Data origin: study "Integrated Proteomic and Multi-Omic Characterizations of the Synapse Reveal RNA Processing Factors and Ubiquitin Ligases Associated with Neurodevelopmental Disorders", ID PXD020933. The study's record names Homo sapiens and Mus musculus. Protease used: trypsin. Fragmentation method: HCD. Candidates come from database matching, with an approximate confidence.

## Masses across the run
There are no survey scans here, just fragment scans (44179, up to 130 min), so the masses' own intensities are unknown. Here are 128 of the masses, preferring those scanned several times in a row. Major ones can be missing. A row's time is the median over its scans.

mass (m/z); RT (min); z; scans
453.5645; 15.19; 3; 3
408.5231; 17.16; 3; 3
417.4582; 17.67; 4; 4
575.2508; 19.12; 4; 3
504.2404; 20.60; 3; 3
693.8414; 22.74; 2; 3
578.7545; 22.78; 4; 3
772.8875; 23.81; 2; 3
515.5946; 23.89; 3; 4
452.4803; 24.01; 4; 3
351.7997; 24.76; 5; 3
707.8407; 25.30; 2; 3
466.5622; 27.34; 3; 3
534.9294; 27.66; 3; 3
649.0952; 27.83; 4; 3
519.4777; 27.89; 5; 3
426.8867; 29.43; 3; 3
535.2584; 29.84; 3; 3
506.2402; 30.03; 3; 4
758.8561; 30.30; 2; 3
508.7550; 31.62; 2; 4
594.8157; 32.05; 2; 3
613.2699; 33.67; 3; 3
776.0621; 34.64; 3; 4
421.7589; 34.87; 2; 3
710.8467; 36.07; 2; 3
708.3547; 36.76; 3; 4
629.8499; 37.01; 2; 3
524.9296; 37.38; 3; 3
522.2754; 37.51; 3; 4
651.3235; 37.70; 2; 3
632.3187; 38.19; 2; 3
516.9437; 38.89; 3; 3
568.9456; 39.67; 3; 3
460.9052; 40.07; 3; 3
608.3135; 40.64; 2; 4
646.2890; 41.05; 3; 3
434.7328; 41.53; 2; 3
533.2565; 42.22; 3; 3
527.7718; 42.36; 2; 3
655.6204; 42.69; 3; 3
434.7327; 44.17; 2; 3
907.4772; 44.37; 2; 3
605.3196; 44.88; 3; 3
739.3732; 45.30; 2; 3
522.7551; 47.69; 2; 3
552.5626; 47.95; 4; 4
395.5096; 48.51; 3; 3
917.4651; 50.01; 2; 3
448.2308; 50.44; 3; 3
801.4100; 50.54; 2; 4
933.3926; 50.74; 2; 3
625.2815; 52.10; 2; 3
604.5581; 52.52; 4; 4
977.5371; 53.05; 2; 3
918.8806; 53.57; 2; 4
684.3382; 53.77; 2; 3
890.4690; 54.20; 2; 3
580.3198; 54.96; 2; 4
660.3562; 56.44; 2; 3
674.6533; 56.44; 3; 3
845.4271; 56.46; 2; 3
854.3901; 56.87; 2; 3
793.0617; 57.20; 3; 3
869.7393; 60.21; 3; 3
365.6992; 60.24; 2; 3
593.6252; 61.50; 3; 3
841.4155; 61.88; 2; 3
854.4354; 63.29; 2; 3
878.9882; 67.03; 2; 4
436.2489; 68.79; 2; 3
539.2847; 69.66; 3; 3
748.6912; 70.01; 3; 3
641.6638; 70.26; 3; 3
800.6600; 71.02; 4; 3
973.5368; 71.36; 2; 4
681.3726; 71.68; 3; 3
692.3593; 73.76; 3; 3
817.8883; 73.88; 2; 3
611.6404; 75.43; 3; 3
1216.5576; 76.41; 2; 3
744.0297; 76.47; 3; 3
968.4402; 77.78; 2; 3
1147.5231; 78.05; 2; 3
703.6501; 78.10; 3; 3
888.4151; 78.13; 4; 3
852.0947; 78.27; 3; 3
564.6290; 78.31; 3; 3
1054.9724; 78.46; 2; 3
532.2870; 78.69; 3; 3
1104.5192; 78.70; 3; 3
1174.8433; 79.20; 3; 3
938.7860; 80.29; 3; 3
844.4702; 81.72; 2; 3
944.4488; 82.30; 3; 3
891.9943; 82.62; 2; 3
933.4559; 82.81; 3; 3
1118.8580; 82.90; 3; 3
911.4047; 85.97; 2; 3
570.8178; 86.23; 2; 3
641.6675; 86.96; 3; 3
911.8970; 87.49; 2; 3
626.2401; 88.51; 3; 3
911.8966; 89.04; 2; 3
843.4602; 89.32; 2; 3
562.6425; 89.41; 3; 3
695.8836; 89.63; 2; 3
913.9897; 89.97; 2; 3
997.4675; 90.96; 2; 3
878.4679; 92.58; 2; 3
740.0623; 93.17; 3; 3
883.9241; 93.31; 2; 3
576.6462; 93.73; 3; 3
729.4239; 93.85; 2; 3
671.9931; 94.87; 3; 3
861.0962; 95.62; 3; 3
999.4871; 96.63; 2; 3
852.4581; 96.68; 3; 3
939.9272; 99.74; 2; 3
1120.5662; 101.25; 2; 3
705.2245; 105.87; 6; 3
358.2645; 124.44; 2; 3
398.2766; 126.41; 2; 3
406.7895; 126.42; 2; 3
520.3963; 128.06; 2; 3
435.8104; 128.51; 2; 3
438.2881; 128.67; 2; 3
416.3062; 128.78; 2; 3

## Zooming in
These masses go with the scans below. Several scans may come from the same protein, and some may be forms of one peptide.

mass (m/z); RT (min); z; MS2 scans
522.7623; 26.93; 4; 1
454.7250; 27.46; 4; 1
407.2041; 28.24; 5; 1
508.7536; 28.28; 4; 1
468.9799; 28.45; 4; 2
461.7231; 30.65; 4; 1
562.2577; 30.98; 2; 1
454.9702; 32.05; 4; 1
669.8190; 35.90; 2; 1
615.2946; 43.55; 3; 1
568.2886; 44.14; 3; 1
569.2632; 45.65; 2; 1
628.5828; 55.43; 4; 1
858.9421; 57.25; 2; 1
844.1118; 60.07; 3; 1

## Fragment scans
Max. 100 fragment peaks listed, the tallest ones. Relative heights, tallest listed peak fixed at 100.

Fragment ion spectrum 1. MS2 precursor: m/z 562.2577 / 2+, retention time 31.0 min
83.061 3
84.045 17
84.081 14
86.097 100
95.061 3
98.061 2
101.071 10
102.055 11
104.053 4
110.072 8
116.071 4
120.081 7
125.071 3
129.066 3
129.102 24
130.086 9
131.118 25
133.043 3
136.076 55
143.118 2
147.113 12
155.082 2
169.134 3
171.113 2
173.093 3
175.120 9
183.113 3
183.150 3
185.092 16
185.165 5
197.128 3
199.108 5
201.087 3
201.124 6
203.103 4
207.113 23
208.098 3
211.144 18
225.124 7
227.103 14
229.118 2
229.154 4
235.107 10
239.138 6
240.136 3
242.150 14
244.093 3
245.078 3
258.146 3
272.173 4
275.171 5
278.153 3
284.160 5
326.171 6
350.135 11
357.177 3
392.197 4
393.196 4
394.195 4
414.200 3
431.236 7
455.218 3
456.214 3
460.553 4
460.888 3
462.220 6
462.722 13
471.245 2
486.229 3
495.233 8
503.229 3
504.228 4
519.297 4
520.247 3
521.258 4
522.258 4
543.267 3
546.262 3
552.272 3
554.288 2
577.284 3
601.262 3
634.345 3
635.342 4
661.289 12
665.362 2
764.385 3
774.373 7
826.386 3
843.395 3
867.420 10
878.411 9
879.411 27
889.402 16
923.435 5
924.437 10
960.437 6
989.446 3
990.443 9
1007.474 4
Candidates, best first:
1) YADLS[Formyl]DAANR (moderate)
Source protein: Peripherin (PRPH, P41219), if the peptide is right
Interpreted peaks: y_1 (175.120), y_4 (431.236), y_5 (546.262), y_6 (661.289), y_7 (774.373), y_8 (889.402), y_9 (960.437), b_2 (235.107), b_3 (350.135), a_2 (207.113), immonium L/I (86.097), immonium Y (136.076)

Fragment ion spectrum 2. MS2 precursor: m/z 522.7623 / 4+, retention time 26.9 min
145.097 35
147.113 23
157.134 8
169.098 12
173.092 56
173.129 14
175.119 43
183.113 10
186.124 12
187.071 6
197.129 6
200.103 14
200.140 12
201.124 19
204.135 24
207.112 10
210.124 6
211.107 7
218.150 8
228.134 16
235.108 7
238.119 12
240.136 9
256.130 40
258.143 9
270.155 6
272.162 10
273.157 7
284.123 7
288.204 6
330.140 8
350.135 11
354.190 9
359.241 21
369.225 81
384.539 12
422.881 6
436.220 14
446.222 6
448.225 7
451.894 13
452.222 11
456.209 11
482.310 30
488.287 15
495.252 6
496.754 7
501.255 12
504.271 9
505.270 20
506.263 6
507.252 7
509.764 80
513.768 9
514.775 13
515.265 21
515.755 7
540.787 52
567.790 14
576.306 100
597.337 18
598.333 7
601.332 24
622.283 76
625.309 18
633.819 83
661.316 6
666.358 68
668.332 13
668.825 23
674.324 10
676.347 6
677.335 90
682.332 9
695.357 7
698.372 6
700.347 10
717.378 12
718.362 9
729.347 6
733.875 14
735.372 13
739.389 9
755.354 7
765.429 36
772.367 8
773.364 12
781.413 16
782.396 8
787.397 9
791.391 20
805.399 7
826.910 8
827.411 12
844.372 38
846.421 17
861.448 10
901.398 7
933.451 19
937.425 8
Candidates, best first:
1) SK[Carbamidomethyl]YADLSDAANRNHEALR (moderate)
2) [Carbamidomethyl]-SKYADLSDAANRNHEALR (very weak)
Source protein: Peripherin (PRPH, P41219), if the peptide is right
Interpreted peaks, taking the likeliest candidate: y_1 (175.119), y_2 (288.204), y_3 (359.241), y_4 (488.287), y_6 (739.389), y_8^2 (505.270), y_9^2 (540.787), y_10^2 (576.306), y_10^3 (384.539), y_11^2 (633.819), y_11^3 (422.881), y_12^2 (677.335), y_12^3 (451.894), y_13^2 (733.875), y_14^2 (791.391), y_15^2 (826.910), b_2 (273.157), b_3 (436.220), b_4 (507.252), b_5 (622.283), b_6 (735.372), b_8 (937.425), y_8-NH3^2 (496.754), y_10-NH3^2 (567.790), y_11-NH3^2 (625.309), y_12-H2O^2 (668.332), y_12-NH3^2 (668.825), b_2-NH3 (256.130), LS-CO internal (173.129), LS-H2O internal (183.113), AD internal (187.071), LS internal (201.124), YA-CO internal (207.112), YA internal (235.108), YAD internal (350.135), y_15^2+i (827.411)

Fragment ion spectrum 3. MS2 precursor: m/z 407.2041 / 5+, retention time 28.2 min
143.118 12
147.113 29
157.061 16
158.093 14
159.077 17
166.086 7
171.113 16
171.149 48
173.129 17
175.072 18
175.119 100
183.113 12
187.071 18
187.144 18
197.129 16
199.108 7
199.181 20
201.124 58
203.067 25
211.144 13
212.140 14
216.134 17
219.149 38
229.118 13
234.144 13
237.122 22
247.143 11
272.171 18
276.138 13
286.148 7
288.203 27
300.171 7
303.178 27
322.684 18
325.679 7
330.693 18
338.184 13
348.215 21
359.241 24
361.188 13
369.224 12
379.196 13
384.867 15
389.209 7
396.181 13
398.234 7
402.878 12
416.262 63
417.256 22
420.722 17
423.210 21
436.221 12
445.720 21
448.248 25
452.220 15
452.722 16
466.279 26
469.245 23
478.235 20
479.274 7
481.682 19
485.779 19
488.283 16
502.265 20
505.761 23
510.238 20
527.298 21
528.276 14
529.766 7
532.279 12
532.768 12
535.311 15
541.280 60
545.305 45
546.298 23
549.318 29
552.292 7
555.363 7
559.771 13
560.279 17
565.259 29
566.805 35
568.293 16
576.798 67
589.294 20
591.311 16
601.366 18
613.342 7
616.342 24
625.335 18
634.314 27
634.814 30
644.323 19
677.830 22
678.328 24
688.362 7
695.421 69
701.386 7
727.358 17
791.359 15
Candidates, best first:
1) SKYADLSDAAN[Deamidated]RNHEALR (moderate)
2) SKYADLSDAANRN[Deamidated]HEALR (very weak)
Source protein: Peripherin (PRPH, P41219)
Interpreted peaks, taking the likeliest candidate: y_1 (175.119), y_2 (288.203), y_3 (359.241), y_4 (488.283), y_5 (625.335), y_7^2 (448.248), y_8^2 (505.761), y_9^2 (541.280), y_9^3 (361.188), y_10^2 (576.798), y_10^3 (384.867), y_11^2 (634.314), y_11^3 (423.210), y_12^2 (677.830), y_12^3 (452.220), b_2 (216.134), b_3 (379.196), b_5 (565.259), y_1-NH3 (158.093), y_9-H2O^2 (532.279), y_9-NH3^2 (532.768), b_2-NH3 (199.108), y_11^2+i (634.814), y_12^2+i (678.328)

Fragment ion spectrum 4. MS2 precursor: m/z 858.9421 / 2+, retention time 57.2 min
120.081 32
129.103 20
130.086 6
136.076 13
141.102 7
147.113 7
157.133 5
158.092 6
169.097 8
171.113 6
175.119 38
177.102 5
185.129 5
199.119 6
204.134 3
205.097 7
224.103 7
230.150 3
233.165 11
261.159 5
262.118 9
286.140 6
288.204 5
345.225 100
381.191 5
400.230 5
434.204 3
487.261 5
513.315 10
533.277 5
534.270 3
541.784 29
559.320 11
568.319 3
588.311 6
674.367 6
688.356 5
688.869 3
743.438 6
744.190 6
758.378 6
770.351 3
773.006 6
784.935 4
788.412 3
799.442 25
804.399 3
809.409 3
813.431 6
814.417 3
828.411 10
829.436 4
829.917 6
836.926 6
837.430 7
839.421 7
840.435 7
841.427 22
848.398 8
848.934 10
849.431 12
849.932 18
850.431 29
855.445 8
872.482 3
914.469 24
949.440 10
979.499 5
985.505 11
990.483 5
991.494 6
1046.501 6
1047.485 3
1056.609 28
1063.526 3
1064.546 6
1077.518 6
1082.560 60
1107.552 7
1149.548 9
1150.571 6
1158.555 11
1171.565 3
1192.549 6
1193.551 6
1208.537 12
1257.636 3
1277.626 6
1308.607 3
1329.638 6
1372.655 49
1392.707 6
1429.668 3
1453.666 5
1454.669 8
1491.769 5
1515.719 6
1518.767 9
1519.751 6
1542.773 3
Candidates, best first:
1) [Acetyl]-RQIQSLTC[Carbamidomethyl]EVDGLR (moderate)
Source protein: Peripherin (PRPH, P41219), if the peptide is right
Interpreted peaks: y_1 (175.119), y_2 (288.204), y_3 (345.225), y_5 (559.320), y_6 (688.356), y_7 (848.398), y_8 (949.440), y_10 (1149.548), y_11 (1277.626), y_13 (1518.767), b_1 (199.119), b_4 (568.319), b_9 (1158.555), b_10 (1257.636), b_11 (1372.655), b_12 (1429.668), b_13 (1542.773), y_1-NH3 (158.092), prec-H2O^2 (849.932), prec-NH3^2 (850.431), DGL internal (286.140)

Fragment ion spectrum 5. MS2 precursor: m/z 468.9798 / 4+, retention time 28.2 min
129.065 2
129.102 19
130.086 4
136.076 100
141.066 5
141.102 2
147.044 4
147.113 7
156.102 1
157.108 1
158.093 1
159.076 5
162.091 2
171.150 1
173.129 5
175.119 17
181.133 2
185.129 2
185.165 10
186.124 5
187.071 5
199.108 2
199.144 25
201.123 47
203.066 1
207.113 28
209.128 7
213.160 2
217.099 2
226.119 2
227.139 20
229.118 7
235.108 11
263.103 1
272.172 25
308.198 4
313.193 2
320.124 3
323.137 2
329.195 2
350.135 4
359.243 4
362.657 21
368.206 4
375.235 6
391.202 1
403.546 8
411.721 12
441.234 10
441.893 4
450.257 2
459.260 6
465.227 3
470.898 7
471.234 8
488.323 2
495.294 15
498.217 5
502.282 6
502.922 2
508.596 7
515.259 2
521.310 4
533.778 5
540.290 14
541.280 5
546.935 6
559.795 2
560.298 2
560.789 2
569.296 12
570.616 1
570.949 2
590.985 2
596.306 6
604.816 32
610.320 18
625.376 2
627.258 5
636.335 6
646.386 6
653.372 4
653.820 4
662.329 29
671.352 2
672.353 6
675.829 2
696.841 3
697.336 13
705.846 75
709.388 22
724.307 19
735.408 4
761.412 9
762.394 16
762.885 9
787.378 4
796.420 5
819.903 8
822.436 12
Candidates, best first:
1) YADLSDAANRNH[Carbamidomethyl]EALR (moderate)
Source protein: Peripherin (PRPH, P41219), if the peptide is right
Interpreted peaks: y_1 (175.119), y_3 (359.243), y_8^2 (533.778), y_9^2 (569.296), y_10^2 (604.816), y_10^3 (403.546), y_11^2 (662.329), y_11^3 (441.893), y_12^2 (705.846), y_12^3 (470.898), y_13^2 (762.394), y_13^3 (508.596), y_14^2 (819.903), y_14^3 (546.935), y_15^3 (570.616), b_2 (235.108), b_3 (350.135), y_1-H2O (157.108), y_1-NH3 (158.093), y_9-H2O^2 (560.298), y_9-NH3^2 (560.789), y_10-NH3^2 (596.306), y_11-NH3^2 (653.820), y_12-H2O^2 (696.841), y_12-NH3^2 (697.336), b_2-H2O (217.099), a_2 (207.113), AD-CO internal (159.076), LS-CO internal (173.129), AL internal (185.129), AD internal (187.071), LS internal (201.123), SD internal (203.066), DL internal (229.118), immonium Y (136.076), y_12^3+i (471.234), y_15^3+i (570.949)

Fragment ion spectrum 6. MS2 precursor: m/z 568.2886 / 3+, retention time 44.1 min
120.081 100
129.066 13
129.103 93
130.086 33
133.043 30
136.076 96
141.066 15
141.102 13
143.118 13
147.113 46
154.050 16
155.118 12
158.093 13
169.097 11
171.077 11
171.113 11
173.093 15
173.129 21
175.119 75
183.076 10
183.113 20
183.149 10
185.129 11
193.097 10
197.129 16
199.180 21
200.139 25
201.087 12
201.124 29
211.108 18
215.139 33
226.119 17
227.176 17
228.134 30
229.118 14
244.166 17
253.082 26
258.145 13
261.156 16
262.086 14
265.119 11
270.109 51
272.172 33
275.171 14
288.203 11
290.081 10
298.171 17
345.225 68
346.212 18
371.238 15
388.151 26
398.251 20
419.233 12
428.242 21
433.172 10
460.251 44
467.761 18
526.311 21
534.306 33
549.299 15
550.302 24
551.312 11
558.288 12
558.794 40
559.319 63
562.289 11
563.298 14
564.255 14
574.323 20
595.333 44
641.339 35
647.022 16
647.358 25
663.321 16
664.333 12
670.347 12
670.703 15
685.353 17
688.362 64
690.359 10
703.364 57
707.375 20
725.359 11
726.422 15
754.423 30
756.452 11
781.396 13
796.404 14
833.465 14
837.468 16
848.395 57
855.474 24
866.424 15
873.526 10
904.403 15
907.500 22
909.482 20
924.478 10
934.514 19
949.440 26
Candidates, best first:
1) RQIQS[Formyl]LTC[Carbamidomethyl]EVDGLR (strong)
Source protein: Peripherin (PRPH, P41219)
Interpreted peaks: y_1 (175.119), y_2 (288.203), y_3 (345.225), y_4 (460.251), y_5 (559.319), y_6 (688.362), y_7 (848.395), y_8 (949.440), b_3 (398.251), b_4 (526.311), b_5 (641.339), b_6 (754.423), b_7 (855.474), b_7^2 (428.242), y_1-NH3 (158.093), y_6-H2O (670.347), b_7-H2O (837.468), b_7-H2O^2 (419.233), b_9-NH3^2 (564.255), a_6 (726.422), prec-H2O^3 (562.289), immonium C(cam) (133.043)

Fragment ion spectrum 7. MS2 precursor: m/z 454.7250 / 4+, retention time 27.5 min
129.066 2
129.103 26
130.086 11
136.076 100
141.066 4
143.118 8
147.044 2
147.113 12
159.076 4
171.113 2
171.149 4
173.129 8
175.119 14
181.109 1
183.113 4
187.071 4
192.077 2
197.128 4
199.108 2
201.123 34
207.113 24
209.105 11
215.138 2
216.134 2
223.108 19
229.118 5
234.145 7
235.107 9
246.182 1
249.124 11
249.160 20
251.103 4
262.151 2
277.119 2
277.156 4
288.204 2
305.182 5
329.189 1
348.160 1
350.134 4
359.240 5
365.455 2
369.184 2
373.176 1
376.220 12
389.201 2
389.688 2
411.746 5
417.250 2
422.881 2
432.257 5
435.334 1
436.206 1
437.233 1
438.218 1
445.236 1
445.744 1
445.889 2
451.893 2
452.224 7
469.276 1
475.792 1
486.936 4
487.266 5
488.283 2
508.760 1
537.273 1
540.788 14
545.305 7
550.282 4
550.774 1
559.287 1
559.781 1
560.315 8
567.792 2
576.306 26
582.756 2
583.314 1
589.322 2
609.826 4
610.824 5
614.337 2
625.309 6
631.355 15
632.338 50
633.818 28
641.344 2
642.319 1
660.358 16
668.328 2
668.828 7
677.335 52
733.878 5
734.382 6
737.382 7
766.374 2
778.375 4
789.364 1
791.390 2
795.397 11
Candidates, best first:
1) YADLSDAANRNHEALR (very strong)
Source protein: Peripherin (PRPH, P41219)
Interpreted peaks: y_1 (175.119), y_2 (288.204), y_3 (359.240), y_4 (488.283), y_9^2 (540.788), y_10^2 (576.306), y_11^2 (633.818), y_11^3 (422.881), y_12^2 (677.335), y_12^3 (451.893), y_13^2 (733.878), y_14^2 (791.390), b_2 (235.107), b_3 (350.134), y_10-NH3^2 (567.792), y_11-NH3^2 (625.309), y_12-H2O^2 (668.328), y_12-NH3^2 (668.828), a_2 (207.113), AD-CO internal (159.076), LS-CO internal (173.129), LS-H2O internal (183.113), AD internal (187.071), LS internal (201.123), DL internal (229.118), immonium Y (136.076), y_13^2+i (734.382)

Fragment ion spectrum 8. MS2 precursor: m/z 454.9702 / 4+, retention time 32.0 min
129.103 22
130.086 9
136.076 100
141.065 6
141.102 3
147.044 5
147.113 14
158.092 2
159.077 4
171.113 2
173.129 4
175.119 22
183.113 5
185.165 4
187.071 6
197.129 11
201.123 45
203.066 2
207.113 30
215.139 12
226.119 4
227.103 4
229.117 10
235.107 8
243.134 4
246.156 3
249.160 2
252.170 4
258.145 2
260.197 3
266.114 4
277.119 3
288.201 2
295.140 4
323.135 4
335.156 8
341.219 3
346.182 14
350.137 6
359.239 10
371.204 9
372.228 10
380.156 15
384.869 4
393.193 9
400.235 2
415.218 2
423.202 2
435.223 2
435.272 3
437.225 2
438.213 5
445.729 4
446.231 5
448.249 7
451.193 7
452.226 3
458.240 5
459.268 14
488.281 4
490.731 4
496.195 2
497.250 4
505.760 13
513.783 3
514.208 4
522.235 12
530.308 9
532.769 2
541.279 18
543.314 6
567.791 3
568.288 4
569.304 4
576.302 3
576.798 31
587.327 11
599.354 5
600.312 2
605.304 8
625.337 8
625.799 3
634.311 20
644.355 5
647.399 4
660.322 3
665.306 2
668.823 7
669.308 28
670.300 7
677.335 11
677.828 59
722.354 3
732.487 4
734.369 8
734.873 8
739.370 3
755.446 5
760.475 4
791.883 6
Compared with scan 7, this peptide measures about 0.98 Da heavier. Recurring here: scan 7's b_2, b_3, y_1, y_2, y_3 and y_4. Moved by the same mass, divided by the ion's charge: that scan's y_9^2 to 541.279, y_10^2 to 576.798, y_11^2 to 634.311, y_11^3 to 423.202, y_12^2 to 677.828.
Candidates, best first:
1) YADLSDAAN[Deamidated]RNHEALR (strong)
2) YADLSDAANRN[Deamidated]HEALR (very weak)
Source protein: Peripherin (PRPH, P41219)
Interpreted peaks, taking the likeliest candidate: y_1 (175.119), y_2 (288.201), y_3 (359.239), y_4 (488.281), y_5 (625.337), y_7^2 (448.249), y_8^2 (505.760), y_9^2 (541.279), y_10^2 (576.798), y_10^3 (384.869), y_11^2 (634.311), y_11^3 (423.202), y_12^2 (677.828), y_12^3 (452.226), y_13^2 (734.369), y_14^2 (791.883), b_2 (235.107), b_3 (350.137), b_12^2 (665.306), y_1-NH3 (158.092), y_6-NH3 (722.354), y_8-NH3^2 (497.250), y_9-NH3^2 (532.769), y_10-H2O^2 (567.791), y_10-NH3^2 (568.288), y_11-NH3^2 (625.799), y_12-H2O^2 (668.823), y_12-NH3^2 (669.308), a_2 (207.113), AD-CO internal (159.077), LS-CO internal (173.129), LS-H2O internal (183.113), AD internal (187.071), LS internal (201.123), SD internal (203.066), DL internal (229.117), immonium Y (136.076), y_13^2+i (734.873)

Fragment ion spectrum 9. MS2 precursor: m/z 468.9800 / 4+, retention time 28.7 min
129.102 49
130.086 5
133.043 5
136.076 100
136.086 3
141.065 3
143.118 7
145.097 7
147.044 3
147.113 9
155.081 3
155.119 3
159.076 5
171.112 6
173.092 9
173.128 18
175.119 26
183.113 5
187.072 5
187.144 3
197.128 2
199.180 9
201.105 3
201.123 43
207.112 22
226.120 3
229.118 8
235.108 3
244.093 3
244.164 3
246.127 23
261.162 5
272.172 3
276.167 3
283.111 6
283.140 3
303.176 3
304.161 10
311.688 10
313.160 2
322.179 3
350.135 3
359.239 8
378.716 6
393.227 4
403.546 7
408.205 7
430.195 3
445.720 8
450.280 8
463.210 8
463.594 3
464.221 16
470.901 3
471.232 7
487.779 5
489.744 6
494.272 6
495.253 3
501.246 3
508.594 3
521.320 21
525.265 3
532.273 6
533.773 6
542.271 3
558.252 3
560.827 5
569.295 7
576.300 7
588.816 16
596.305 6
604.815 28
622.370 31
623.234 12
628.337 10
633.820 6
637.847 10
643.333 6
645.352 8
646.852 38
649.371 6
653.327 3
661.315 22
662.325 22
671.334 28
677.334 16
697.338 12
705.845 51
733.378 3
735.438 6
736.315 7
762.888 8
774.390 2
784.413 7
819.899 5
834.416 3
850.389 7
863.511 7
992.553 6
Relative to scan 7, the neutral mass is about 57.02 Da heavier. Shared peaks include that scan's b_2, b_3, y_1 and y_3. Shifted by that mass, divided by the ion's charge: scan 7's y_9^2 to 569.295, y_10^2 to 604.815, y_11^2 to 662.325, y_12^2 to 705.845, y_12^3 to 470.901.
Candidates, best first:
1) YADLSDAANRNH[Carbamidomethyl]EALR (moderate)
Source protein: Peripherin (PRPH, P41219), if the peptide is right
Interpreted peaks: y_1 (175.119), y_3 (359.239), y_8^2 (533.773), y_9^2 (569.295), y_10^2 (604.815), y_10^3 (403.546), y_11^2 (662.325), y_12^2 (705.845), y_12^3 (470.901), y_13^3 (508.594), y_14^2 (819.899), b_2 (235.108), b_3 (350.135), b_7 (736.315), y_8-NH3^2 (525.265), y_10-NH3^2 (596.305), y_11-H2O^2 (653.327), y_12-NH3^2 (697.338), a_2 (207.112), immonium Y (136.076)

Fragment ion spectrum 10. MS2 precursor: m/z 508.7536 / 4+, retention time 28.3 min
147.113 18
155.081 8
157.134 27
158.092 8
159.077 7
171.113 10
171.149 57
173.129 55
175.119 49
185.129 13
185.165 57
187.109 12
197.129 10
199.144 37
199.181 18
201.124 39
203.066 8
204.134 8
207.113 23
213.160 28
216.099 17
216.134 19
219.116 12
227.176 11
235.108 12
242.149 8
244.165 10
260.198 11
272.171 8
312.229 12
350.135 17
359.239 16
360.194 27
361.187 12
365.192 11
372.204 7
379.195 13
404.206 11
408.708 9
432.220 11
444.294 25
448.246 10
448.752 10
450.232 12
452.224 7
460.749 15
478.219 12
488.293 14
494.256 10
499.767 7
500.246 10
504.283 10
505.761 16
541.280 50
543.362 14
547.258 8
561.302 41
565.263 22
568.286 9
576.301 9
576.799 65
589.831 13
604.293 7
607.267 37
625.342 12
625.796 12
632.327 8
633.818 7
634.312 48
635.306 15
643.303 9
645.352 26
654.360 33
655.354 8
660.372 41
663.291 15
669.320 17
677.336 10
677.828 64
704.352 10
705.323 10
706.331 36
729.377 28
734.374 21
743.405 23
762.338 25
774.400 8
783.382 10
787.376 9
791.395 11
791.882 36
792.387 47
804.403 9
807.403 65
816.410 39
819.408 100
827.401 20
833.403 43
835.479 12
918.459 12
Relative to scan 8, the neutral mass is about 215.13 Da heavier. The peaks in common include that scan's y_8^2, y_9^2, y_10^2, y_11^2, y_12^2, y_12^3, y_13^2 and y_14^2. Shifted by that mass: that scan's b_2 to 450.232 (b_4 here), b_3 to 565.263 (b_5 here).
Candidates, best first:
1) SKYADLSDAAN[Deamidated]RNHEALR (moderate)
2) SKYADLSDAANRN[Deamidated]HEALR (very weak)
Source protein: Peripherin (PRPH, P41219)
Interpreted peaks, taking the likeliest candidate: y_1 (175.119), y_3 (359.239), y_5 (625.342), y_7^2 (448.246), y_8^2 (505.761), y_9^2 (541.280), y_9^3 (361.187), y_10^2 (576.799), y_11^2 (634.312), y_12^2 (677.828), y_12^3 (452.224), y_13^2 (734.374), y_14^2 (791.882), y_15^2 (827.401), b_2 (216.134), b_3 (379.195), b_4 (450.232), b_5 (565.263), y_1-NH3 (158.092), y_10-NH3^2 (568.286), y_11-NH3^2 (625.796), y_12-NH3^2 (669.320), b_4-H2O (432.220), YAD internal (350.135), y_14^2+i (792.387)

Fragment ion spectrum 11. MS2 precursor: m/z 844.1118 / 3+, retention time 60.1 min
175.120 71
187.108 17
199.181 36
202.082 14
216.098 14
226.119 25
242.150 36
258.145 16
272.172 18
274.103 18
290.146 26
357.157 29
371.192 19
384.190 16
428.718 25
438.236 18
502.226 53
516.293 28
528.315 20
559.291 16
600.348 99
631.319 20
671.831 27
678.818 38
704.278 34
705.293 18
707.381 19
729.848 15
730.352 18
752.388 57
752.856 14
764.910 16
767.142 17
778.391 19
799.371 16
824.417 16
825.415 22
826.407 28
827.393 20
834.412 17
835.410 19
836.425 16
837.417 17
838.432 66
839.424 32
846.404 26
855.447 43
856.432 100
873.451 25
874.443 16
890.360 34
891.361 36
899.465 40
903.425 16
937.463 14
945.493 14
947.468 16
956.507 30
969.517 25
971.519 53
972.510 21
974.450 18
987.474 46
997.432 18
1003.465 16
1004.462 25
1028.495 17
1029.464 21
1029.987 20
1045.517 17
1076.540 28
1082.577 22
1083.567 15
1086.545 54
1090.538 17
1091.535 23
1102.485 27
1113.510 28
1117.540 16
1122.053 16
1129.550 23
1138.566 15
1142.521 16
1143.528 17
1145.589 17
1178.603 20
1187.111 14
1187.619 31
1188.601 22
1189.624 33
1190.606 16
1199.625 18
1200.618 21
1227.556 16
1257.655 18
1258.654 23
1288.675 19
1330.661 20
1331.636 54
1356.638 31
Candidates, best first: unassigned

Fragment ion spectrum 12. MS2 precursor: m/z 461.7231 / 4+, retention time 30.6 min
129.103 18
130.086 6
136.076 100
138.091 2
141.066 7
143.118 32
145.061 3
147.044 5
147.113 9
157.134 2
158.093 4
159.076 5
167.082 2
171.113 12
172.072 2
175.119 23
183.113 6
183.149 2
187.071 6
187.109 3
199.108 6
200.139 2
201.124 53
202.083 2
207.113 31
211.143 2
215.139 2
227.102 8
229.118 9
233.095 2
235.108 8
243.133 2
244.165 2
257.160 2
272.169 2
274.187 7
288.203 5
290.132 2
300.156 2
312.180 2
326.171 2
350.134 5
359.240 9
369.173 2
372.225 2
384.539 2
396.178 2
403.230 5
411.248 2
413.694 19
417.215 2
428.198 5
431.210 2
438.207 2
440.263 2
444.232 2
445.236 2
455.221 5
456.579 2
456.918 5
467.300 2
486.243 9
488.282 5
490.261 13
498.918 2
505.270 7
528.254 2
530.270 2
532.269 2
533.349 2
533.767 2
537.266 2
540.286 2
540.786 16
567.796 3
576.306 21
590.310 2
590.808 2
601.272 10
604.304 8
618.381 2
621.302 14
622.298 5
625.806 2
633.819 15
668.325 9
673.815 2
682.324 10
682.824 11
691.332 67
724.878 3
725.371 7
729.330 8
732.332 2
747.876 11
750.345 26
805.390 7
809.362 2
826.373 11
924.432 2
Relative to scan 7, the neutral mass is about 27.99 Da heavier. The peaks in common include scan 7's b_3, y_1, y_2, y_3, y_4, y_9^2, y_10^2 and y_11^2. Moved by the same mass, divided by the ion's charge: scan 7's y_12^2 to 691.332, y_13^2 to 747.876, y_14^2 to 805.390.
Candidates, best first:
1) YADLS[Formyl]DAANRNHEALR (strong)
Source protein: Peripherin (PRPH, P41219)
Interpreted peaks: y_1 (175.119), y_2 (288.203), y_3 (359.240), y_4 (488.282), y_8^2 (505.270), y_9^2 (540.786), y_10^2 (576.306), y_10^3 (384.539), y_11^2 (633.819), y_12^2 (691.332), y_13^2 (747.876), y_13^3 (498.918), y_14^2 (805.390), y_14^3 (537.266), b_2 (235.108), b_3 (350.134), y_1-NH3 (158.093), y_9-NH3^2 (532.269), y_10-NH3^2 (567.796), y_12-H2O^2 (682.324), y_12-NH3^2 (682.824), b_15-H2O^2 (826.373), a_2 (207.113), AD-CO internal (159.076), AD internal (187.071), DL-CO internal (201.124), DL internal (229.118), ADL internal (300.156), immonium Y (136.076)

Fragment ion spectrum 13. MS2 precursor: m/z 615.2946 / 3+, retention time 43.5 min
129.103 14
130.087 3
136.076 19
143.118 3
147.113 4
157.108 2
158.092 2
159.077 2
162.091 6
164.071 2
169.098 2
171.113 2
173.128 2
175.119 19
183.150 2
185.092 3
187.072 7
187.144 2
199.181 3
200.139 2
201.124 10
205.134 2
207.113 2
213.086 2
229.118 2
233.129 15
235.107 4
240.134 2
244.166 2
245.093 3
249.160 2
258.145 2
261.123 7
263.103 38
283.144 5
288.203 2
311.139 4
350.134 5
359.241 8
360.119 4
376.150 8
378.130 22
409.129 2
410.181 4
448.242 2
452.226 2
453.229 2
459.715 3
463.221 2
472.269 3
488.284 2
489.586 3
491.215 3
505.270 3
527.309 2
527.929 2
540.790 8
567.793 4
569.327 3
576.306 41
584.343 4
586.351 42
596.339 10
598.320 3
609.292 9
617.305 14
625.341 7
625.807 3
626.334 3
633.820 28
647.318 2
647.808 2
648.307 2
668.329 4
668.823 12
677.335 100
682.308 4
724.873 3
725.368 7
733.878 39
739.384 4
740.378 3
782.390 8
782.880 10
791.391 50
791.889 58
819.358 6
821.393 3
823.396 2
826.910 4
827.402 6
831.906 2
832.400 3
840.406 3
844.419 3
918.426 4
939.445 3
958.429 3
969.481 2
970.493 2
The same neutral mass as scan 12, at another charge, but 13 min later. A modification may sit on another residue here, which would move the fragments between the two sites. The peaks in common include scan 12's y_1, y_2, y_3, y_4, y_8^2, y_9^2, y_10^2 and y_11^2.
Candidates, best first:
1) [Formyl]-YADLSDAANRNHEALR (moderate)
Source protein: Peripherin (PRPH, P41219), if the peptide is right
Interpreted peaks: y_1 (175.119), y_2 (288.203), y_3 (359.241), y_4 (488.284), y_5 (625.341), y_6 (739.384), y_7^2 (448.242), y_8^2 (505.270), y_9^2 (540.790), y_10^2 (576.306), y_11^2 (633.820), y_12^2 (677.335), y_13^2 (733.878), y_13^3 (489.586), y_14^2 (791.391), y_14^3 (527.929), y_15^2 (826.910), b_2 (263.103), b_3 (378.130), b_4 (491.215), y_1-H2O (157.108), y_1-NH3 (158.092), y_10-NH3^2 (567.793), y_12-H2O^2 (668.329), y_12-NH3^2 (668.823), y_13-H2O^2 (724.873), y_13-NH3^2 (725.368), y_14-H2O^2 (782.390), y_14-NH3^2 (782.880), b_2-H2O (245.093), b_3-H2O (360.119), a_1 (164.071), a_2 (235.107), a_3 (350.134), a_4 (463.221), prec-H2O^3 (609.292), AD-CO internal (159.077), LS-CO internal (173.128), AD internal (187.072), LS internal (201.124), DL internal (229.118), immonium Y (136.076), y_14^2+i (791.889)

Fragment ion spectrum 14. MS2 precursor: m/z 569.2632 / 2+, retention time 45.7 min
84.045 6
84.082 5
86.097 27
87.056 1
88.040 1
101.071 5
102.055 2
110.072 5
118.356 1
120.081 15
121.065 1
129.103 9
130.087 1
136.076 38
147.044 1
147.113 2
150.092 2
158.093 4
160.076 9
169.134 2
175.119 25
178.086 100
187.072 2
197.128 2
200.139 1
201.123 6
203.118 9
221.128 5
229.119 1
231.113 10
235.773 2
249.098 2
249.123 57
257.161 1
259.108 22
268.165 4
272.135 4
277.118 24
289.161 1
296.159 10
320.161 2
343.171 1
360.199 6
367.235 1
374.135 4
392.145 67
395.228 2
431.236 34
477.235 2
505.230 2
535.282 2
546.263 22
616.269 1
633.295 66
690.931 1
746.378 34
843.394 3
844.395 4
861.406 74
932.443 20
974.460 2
Candidates, best first:
1) [Acetyl]-YADLSDAANR (moderate)
Source protein: Peripherin (PRPH, P41219), if the peptide is right
Interpreted peaks: y_1 (175.119), y_2 (289.161), y_3 (360.199), y_4 (431.236), y_5 (546.263), y_6 (633.295), y_7 (746.378), y_8 (861.406), y_9 (932.443), b_2 (277.118), b_3 (392.145), b_4 (505.230), y_1-NH3 (158.093), y_2-NH3 (272.135), y_3-NH3 (343.171), y_6-NH3 (616.269), y_8-H2O (843.394), b_2-H2O (259.108), b_3-H2O (374.135), a_1 (178.086), a_2 (249.123), a_4 (477.235), AD internal (187.072), LS internal (201.123), DL internal (229.119), immonium L/I (86.097), immonium N (87.056), immonium D (88.040), immonium Y (136.076)

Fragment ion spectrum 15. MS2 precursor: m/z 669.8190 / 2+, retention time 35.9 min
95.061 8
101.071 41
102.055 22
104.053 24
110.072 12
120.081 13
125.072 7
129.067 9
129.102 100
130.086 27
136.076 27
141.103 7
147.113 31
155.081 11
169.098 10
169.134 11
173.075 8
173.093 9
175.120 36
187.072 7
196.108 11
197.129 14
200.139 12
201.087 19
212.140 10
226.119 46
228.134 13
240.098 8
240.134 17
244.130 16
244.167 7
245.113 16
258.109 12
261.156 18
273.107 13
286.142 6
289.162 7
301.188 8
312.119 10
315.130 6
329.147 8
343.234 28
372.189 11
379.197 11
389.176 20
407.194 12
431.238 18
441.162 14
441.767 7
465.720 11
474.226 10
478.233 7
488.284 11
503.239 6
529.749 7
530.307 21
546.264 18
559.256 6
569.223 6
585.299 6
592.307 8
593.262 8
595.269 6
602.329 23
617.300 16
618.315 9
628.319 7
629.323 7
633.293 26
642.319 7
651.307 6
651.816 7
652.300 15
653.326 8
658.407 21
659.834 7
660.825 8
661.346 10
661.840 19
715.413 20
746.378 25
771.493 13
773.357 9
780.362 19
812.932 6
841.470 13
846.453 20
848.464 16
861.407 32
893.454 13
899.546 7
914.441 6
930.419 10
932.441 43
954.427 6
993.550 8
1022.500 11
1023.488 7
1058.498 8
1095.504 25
Candidates, best first:
1) [Formyl]-SKYADLSDAANR (moderate)
2) S[Formyl]KYADLSDAANR (very weak)
Source protein: Peripherin (PRPH, P41219)
Interpreted peaks, taking the likeliest candidate: y_1 (175.120), y_2 (289.162), y_4 (431.238), y_5 (546.264), y_6 (633.293), y_7 (746.378), y_8 (861.407), y_9 (932.441), y_10 (1095.504), b_2 (244.130), b_3 (407.194), b_4 (478.233), b_5 (593.262), y_9-H2O (914.441), b_2-H2O (226.119), b_3-H2O (389.176), a_3 (379.197), prec-H2O^2 (660.825), DAA internal (258.109), immonium Y (136.076)

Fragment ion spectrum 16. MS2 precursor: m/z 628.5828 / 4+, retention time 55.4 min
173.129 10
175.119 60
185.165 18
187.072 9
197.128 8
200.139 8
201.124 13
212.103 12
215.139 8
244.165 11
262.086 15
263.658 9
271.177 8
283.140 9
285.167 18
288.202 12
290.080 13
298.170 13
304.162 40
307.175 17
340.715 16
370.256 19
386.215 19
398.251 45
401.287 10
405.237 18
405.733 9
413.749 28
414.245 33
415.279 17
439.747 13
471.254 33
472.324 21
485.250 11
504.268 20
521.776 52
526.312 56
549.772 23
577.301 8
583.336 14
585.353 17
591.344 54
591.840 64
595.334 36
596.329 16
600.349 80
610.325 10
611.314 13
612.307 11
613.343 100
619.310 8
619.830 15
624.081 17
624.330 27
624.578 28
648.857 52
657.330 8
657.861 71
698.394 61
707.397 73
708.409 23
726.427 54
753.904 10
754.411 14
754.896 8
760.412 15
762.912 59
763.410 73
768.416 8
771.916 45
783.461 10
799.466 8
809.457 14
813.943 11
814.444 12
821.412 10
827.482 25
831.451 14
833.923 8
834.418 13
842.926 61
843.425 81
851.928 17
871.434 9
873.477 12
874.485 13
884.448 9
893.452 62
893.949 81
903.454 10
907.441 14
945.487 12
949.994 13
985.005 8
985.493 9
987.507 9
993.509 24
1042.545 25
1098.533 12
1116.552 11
Relative to scan 6, the neutral mass is about 808.46 Da heavier. Recurring here: scan 6's b_3, b_4, y_1 and y_2.
Candidates, best first:
1) RQIQSLTC[Carbamidomethyl]E[Dehydrated]VDGLRGTNEALLR (moderate)
2) RQIQSLTC[Carbamidomethyl]EVD[Dehydrated]GLRGTNEALLR (very weak)
Source protein: Peripherin (PRPH, P41219)
Interpreted peaks, taking the likeliest candidate: y_1 (175.119), y_2 (288.202), y_3 (401.287), y_4 (472.324), y_8 (873.477), y_11^2 (600.349), y_12^2 (657.861), y_13^2 (707.397), y_14^2 (762.912), y_15^2 (842.926), y_16^2 (893.452), y_17^2 (949.994), y_18^2 (993.509), b_2 (285.167), b_3 (398.251), b_4 (526.312), b_4^2 (263.658), b_5 (613.343), b_5^2 (307.175), b_6 (726.427), b_7 (827.482), b_7^2 (414.245), b_8 (987.507), b_9 (1098.533), b_9^2 (549.772), y_2-NH3 (271.177), y_11-H2O^2 (591.344), y_11-NH3^2 (591.840), y_12-H2O^2 (648.857), y_14-H2O^2 (753.904), y_15-H2O^2 (833.923), y_15-NH3^2 (834.418), y_16-H2O^2 (884.448), b_5-H2O (595.334), b_5-H2O^2 (298.170), b_7-H2O (809.457), b_7-H2O^2 (405.237), b_8-H2O^2 (485.250), a_3 (370.256), prec-H2O^4 (624.081), prec-NH3^4 (624.330), SL-CO internal (173.129), LT-H2O internal (197.128), SL internal (201.124), LT internal (215.139), TC[Carbamidomethyl] internal (262.086), prec-NH3^4+i (624.578), y_14-H2O^2+i (754.411), y_14^2+i (763.410), y_15^2+i (843.425), y_8+i (874.485), y_16^2+i (893.949)

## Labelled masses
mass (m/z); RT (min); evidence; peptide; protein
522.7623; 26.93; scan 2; SK[Carbamidomethyl]YADLSDAANRNHEALR (uncertain); PRPH, if the peptide is right
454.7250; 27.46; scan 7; YADLSDAANRNHEALR; PRPH
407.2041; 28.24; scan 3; SKYADLSDAAN[Deamidated]RNHEALR (site uncertain); PRPH
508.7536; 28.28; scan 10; SKYADLSDAAN[Deamidated]RNHEALR (site uncertain); PRPH
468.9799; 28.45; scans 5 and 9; YADLSDAANRNH[Carbamidomethyl]EALR (uncertain); PRPH, if the peptide is right
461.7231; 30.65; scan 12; YADLS[Formyl]DAANRNHEALR; PRPH
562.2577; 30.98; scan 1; YADLS[Formyl]DAANR (uncertain); PRPH, if the peptide is right
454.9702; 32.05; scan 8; YADLSDAAN[Deamidated]RNHEALR (site uncertain); PRPH
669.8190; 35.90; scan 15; [Formyl]-SKYADLSDAANR (site uncertain); PRPH
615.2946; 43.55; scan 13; [Formyl]-YADLSDAANRNHEALR (uncertain); PRPH, if the peptide is right
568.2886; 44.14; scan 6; RQIQS[Formyl]LTC[Carbamidomethyl]EVDGLR; PRPH
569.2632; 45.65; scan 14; [Acetyl]-YADLSDAANR (uncertain); PRPH, if the peptide is right
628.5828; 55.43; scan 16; RQIQSLTC[Carbamidomethyl]E[Dehydrated]VDGLRGTNEALLR (site uncertain); PRPH
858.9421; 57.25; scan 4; [Acetyl]-RQIQSLTC[Carbamidomethyl]EVDGLR (uncertain); PRPH, if the peptide is right
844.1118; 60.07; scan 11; unlabelled; -

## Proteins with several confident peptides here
- Scans 3, 6, 7, 8, 10, 12, 15 and 16: 5 peptides of Peripherin (PRPH, P41219). These scans cover residues 289-306 and 317-338 of its 470 residues. Scans 1, 2, 4, 5, 9, 13 and 14 may belong here too.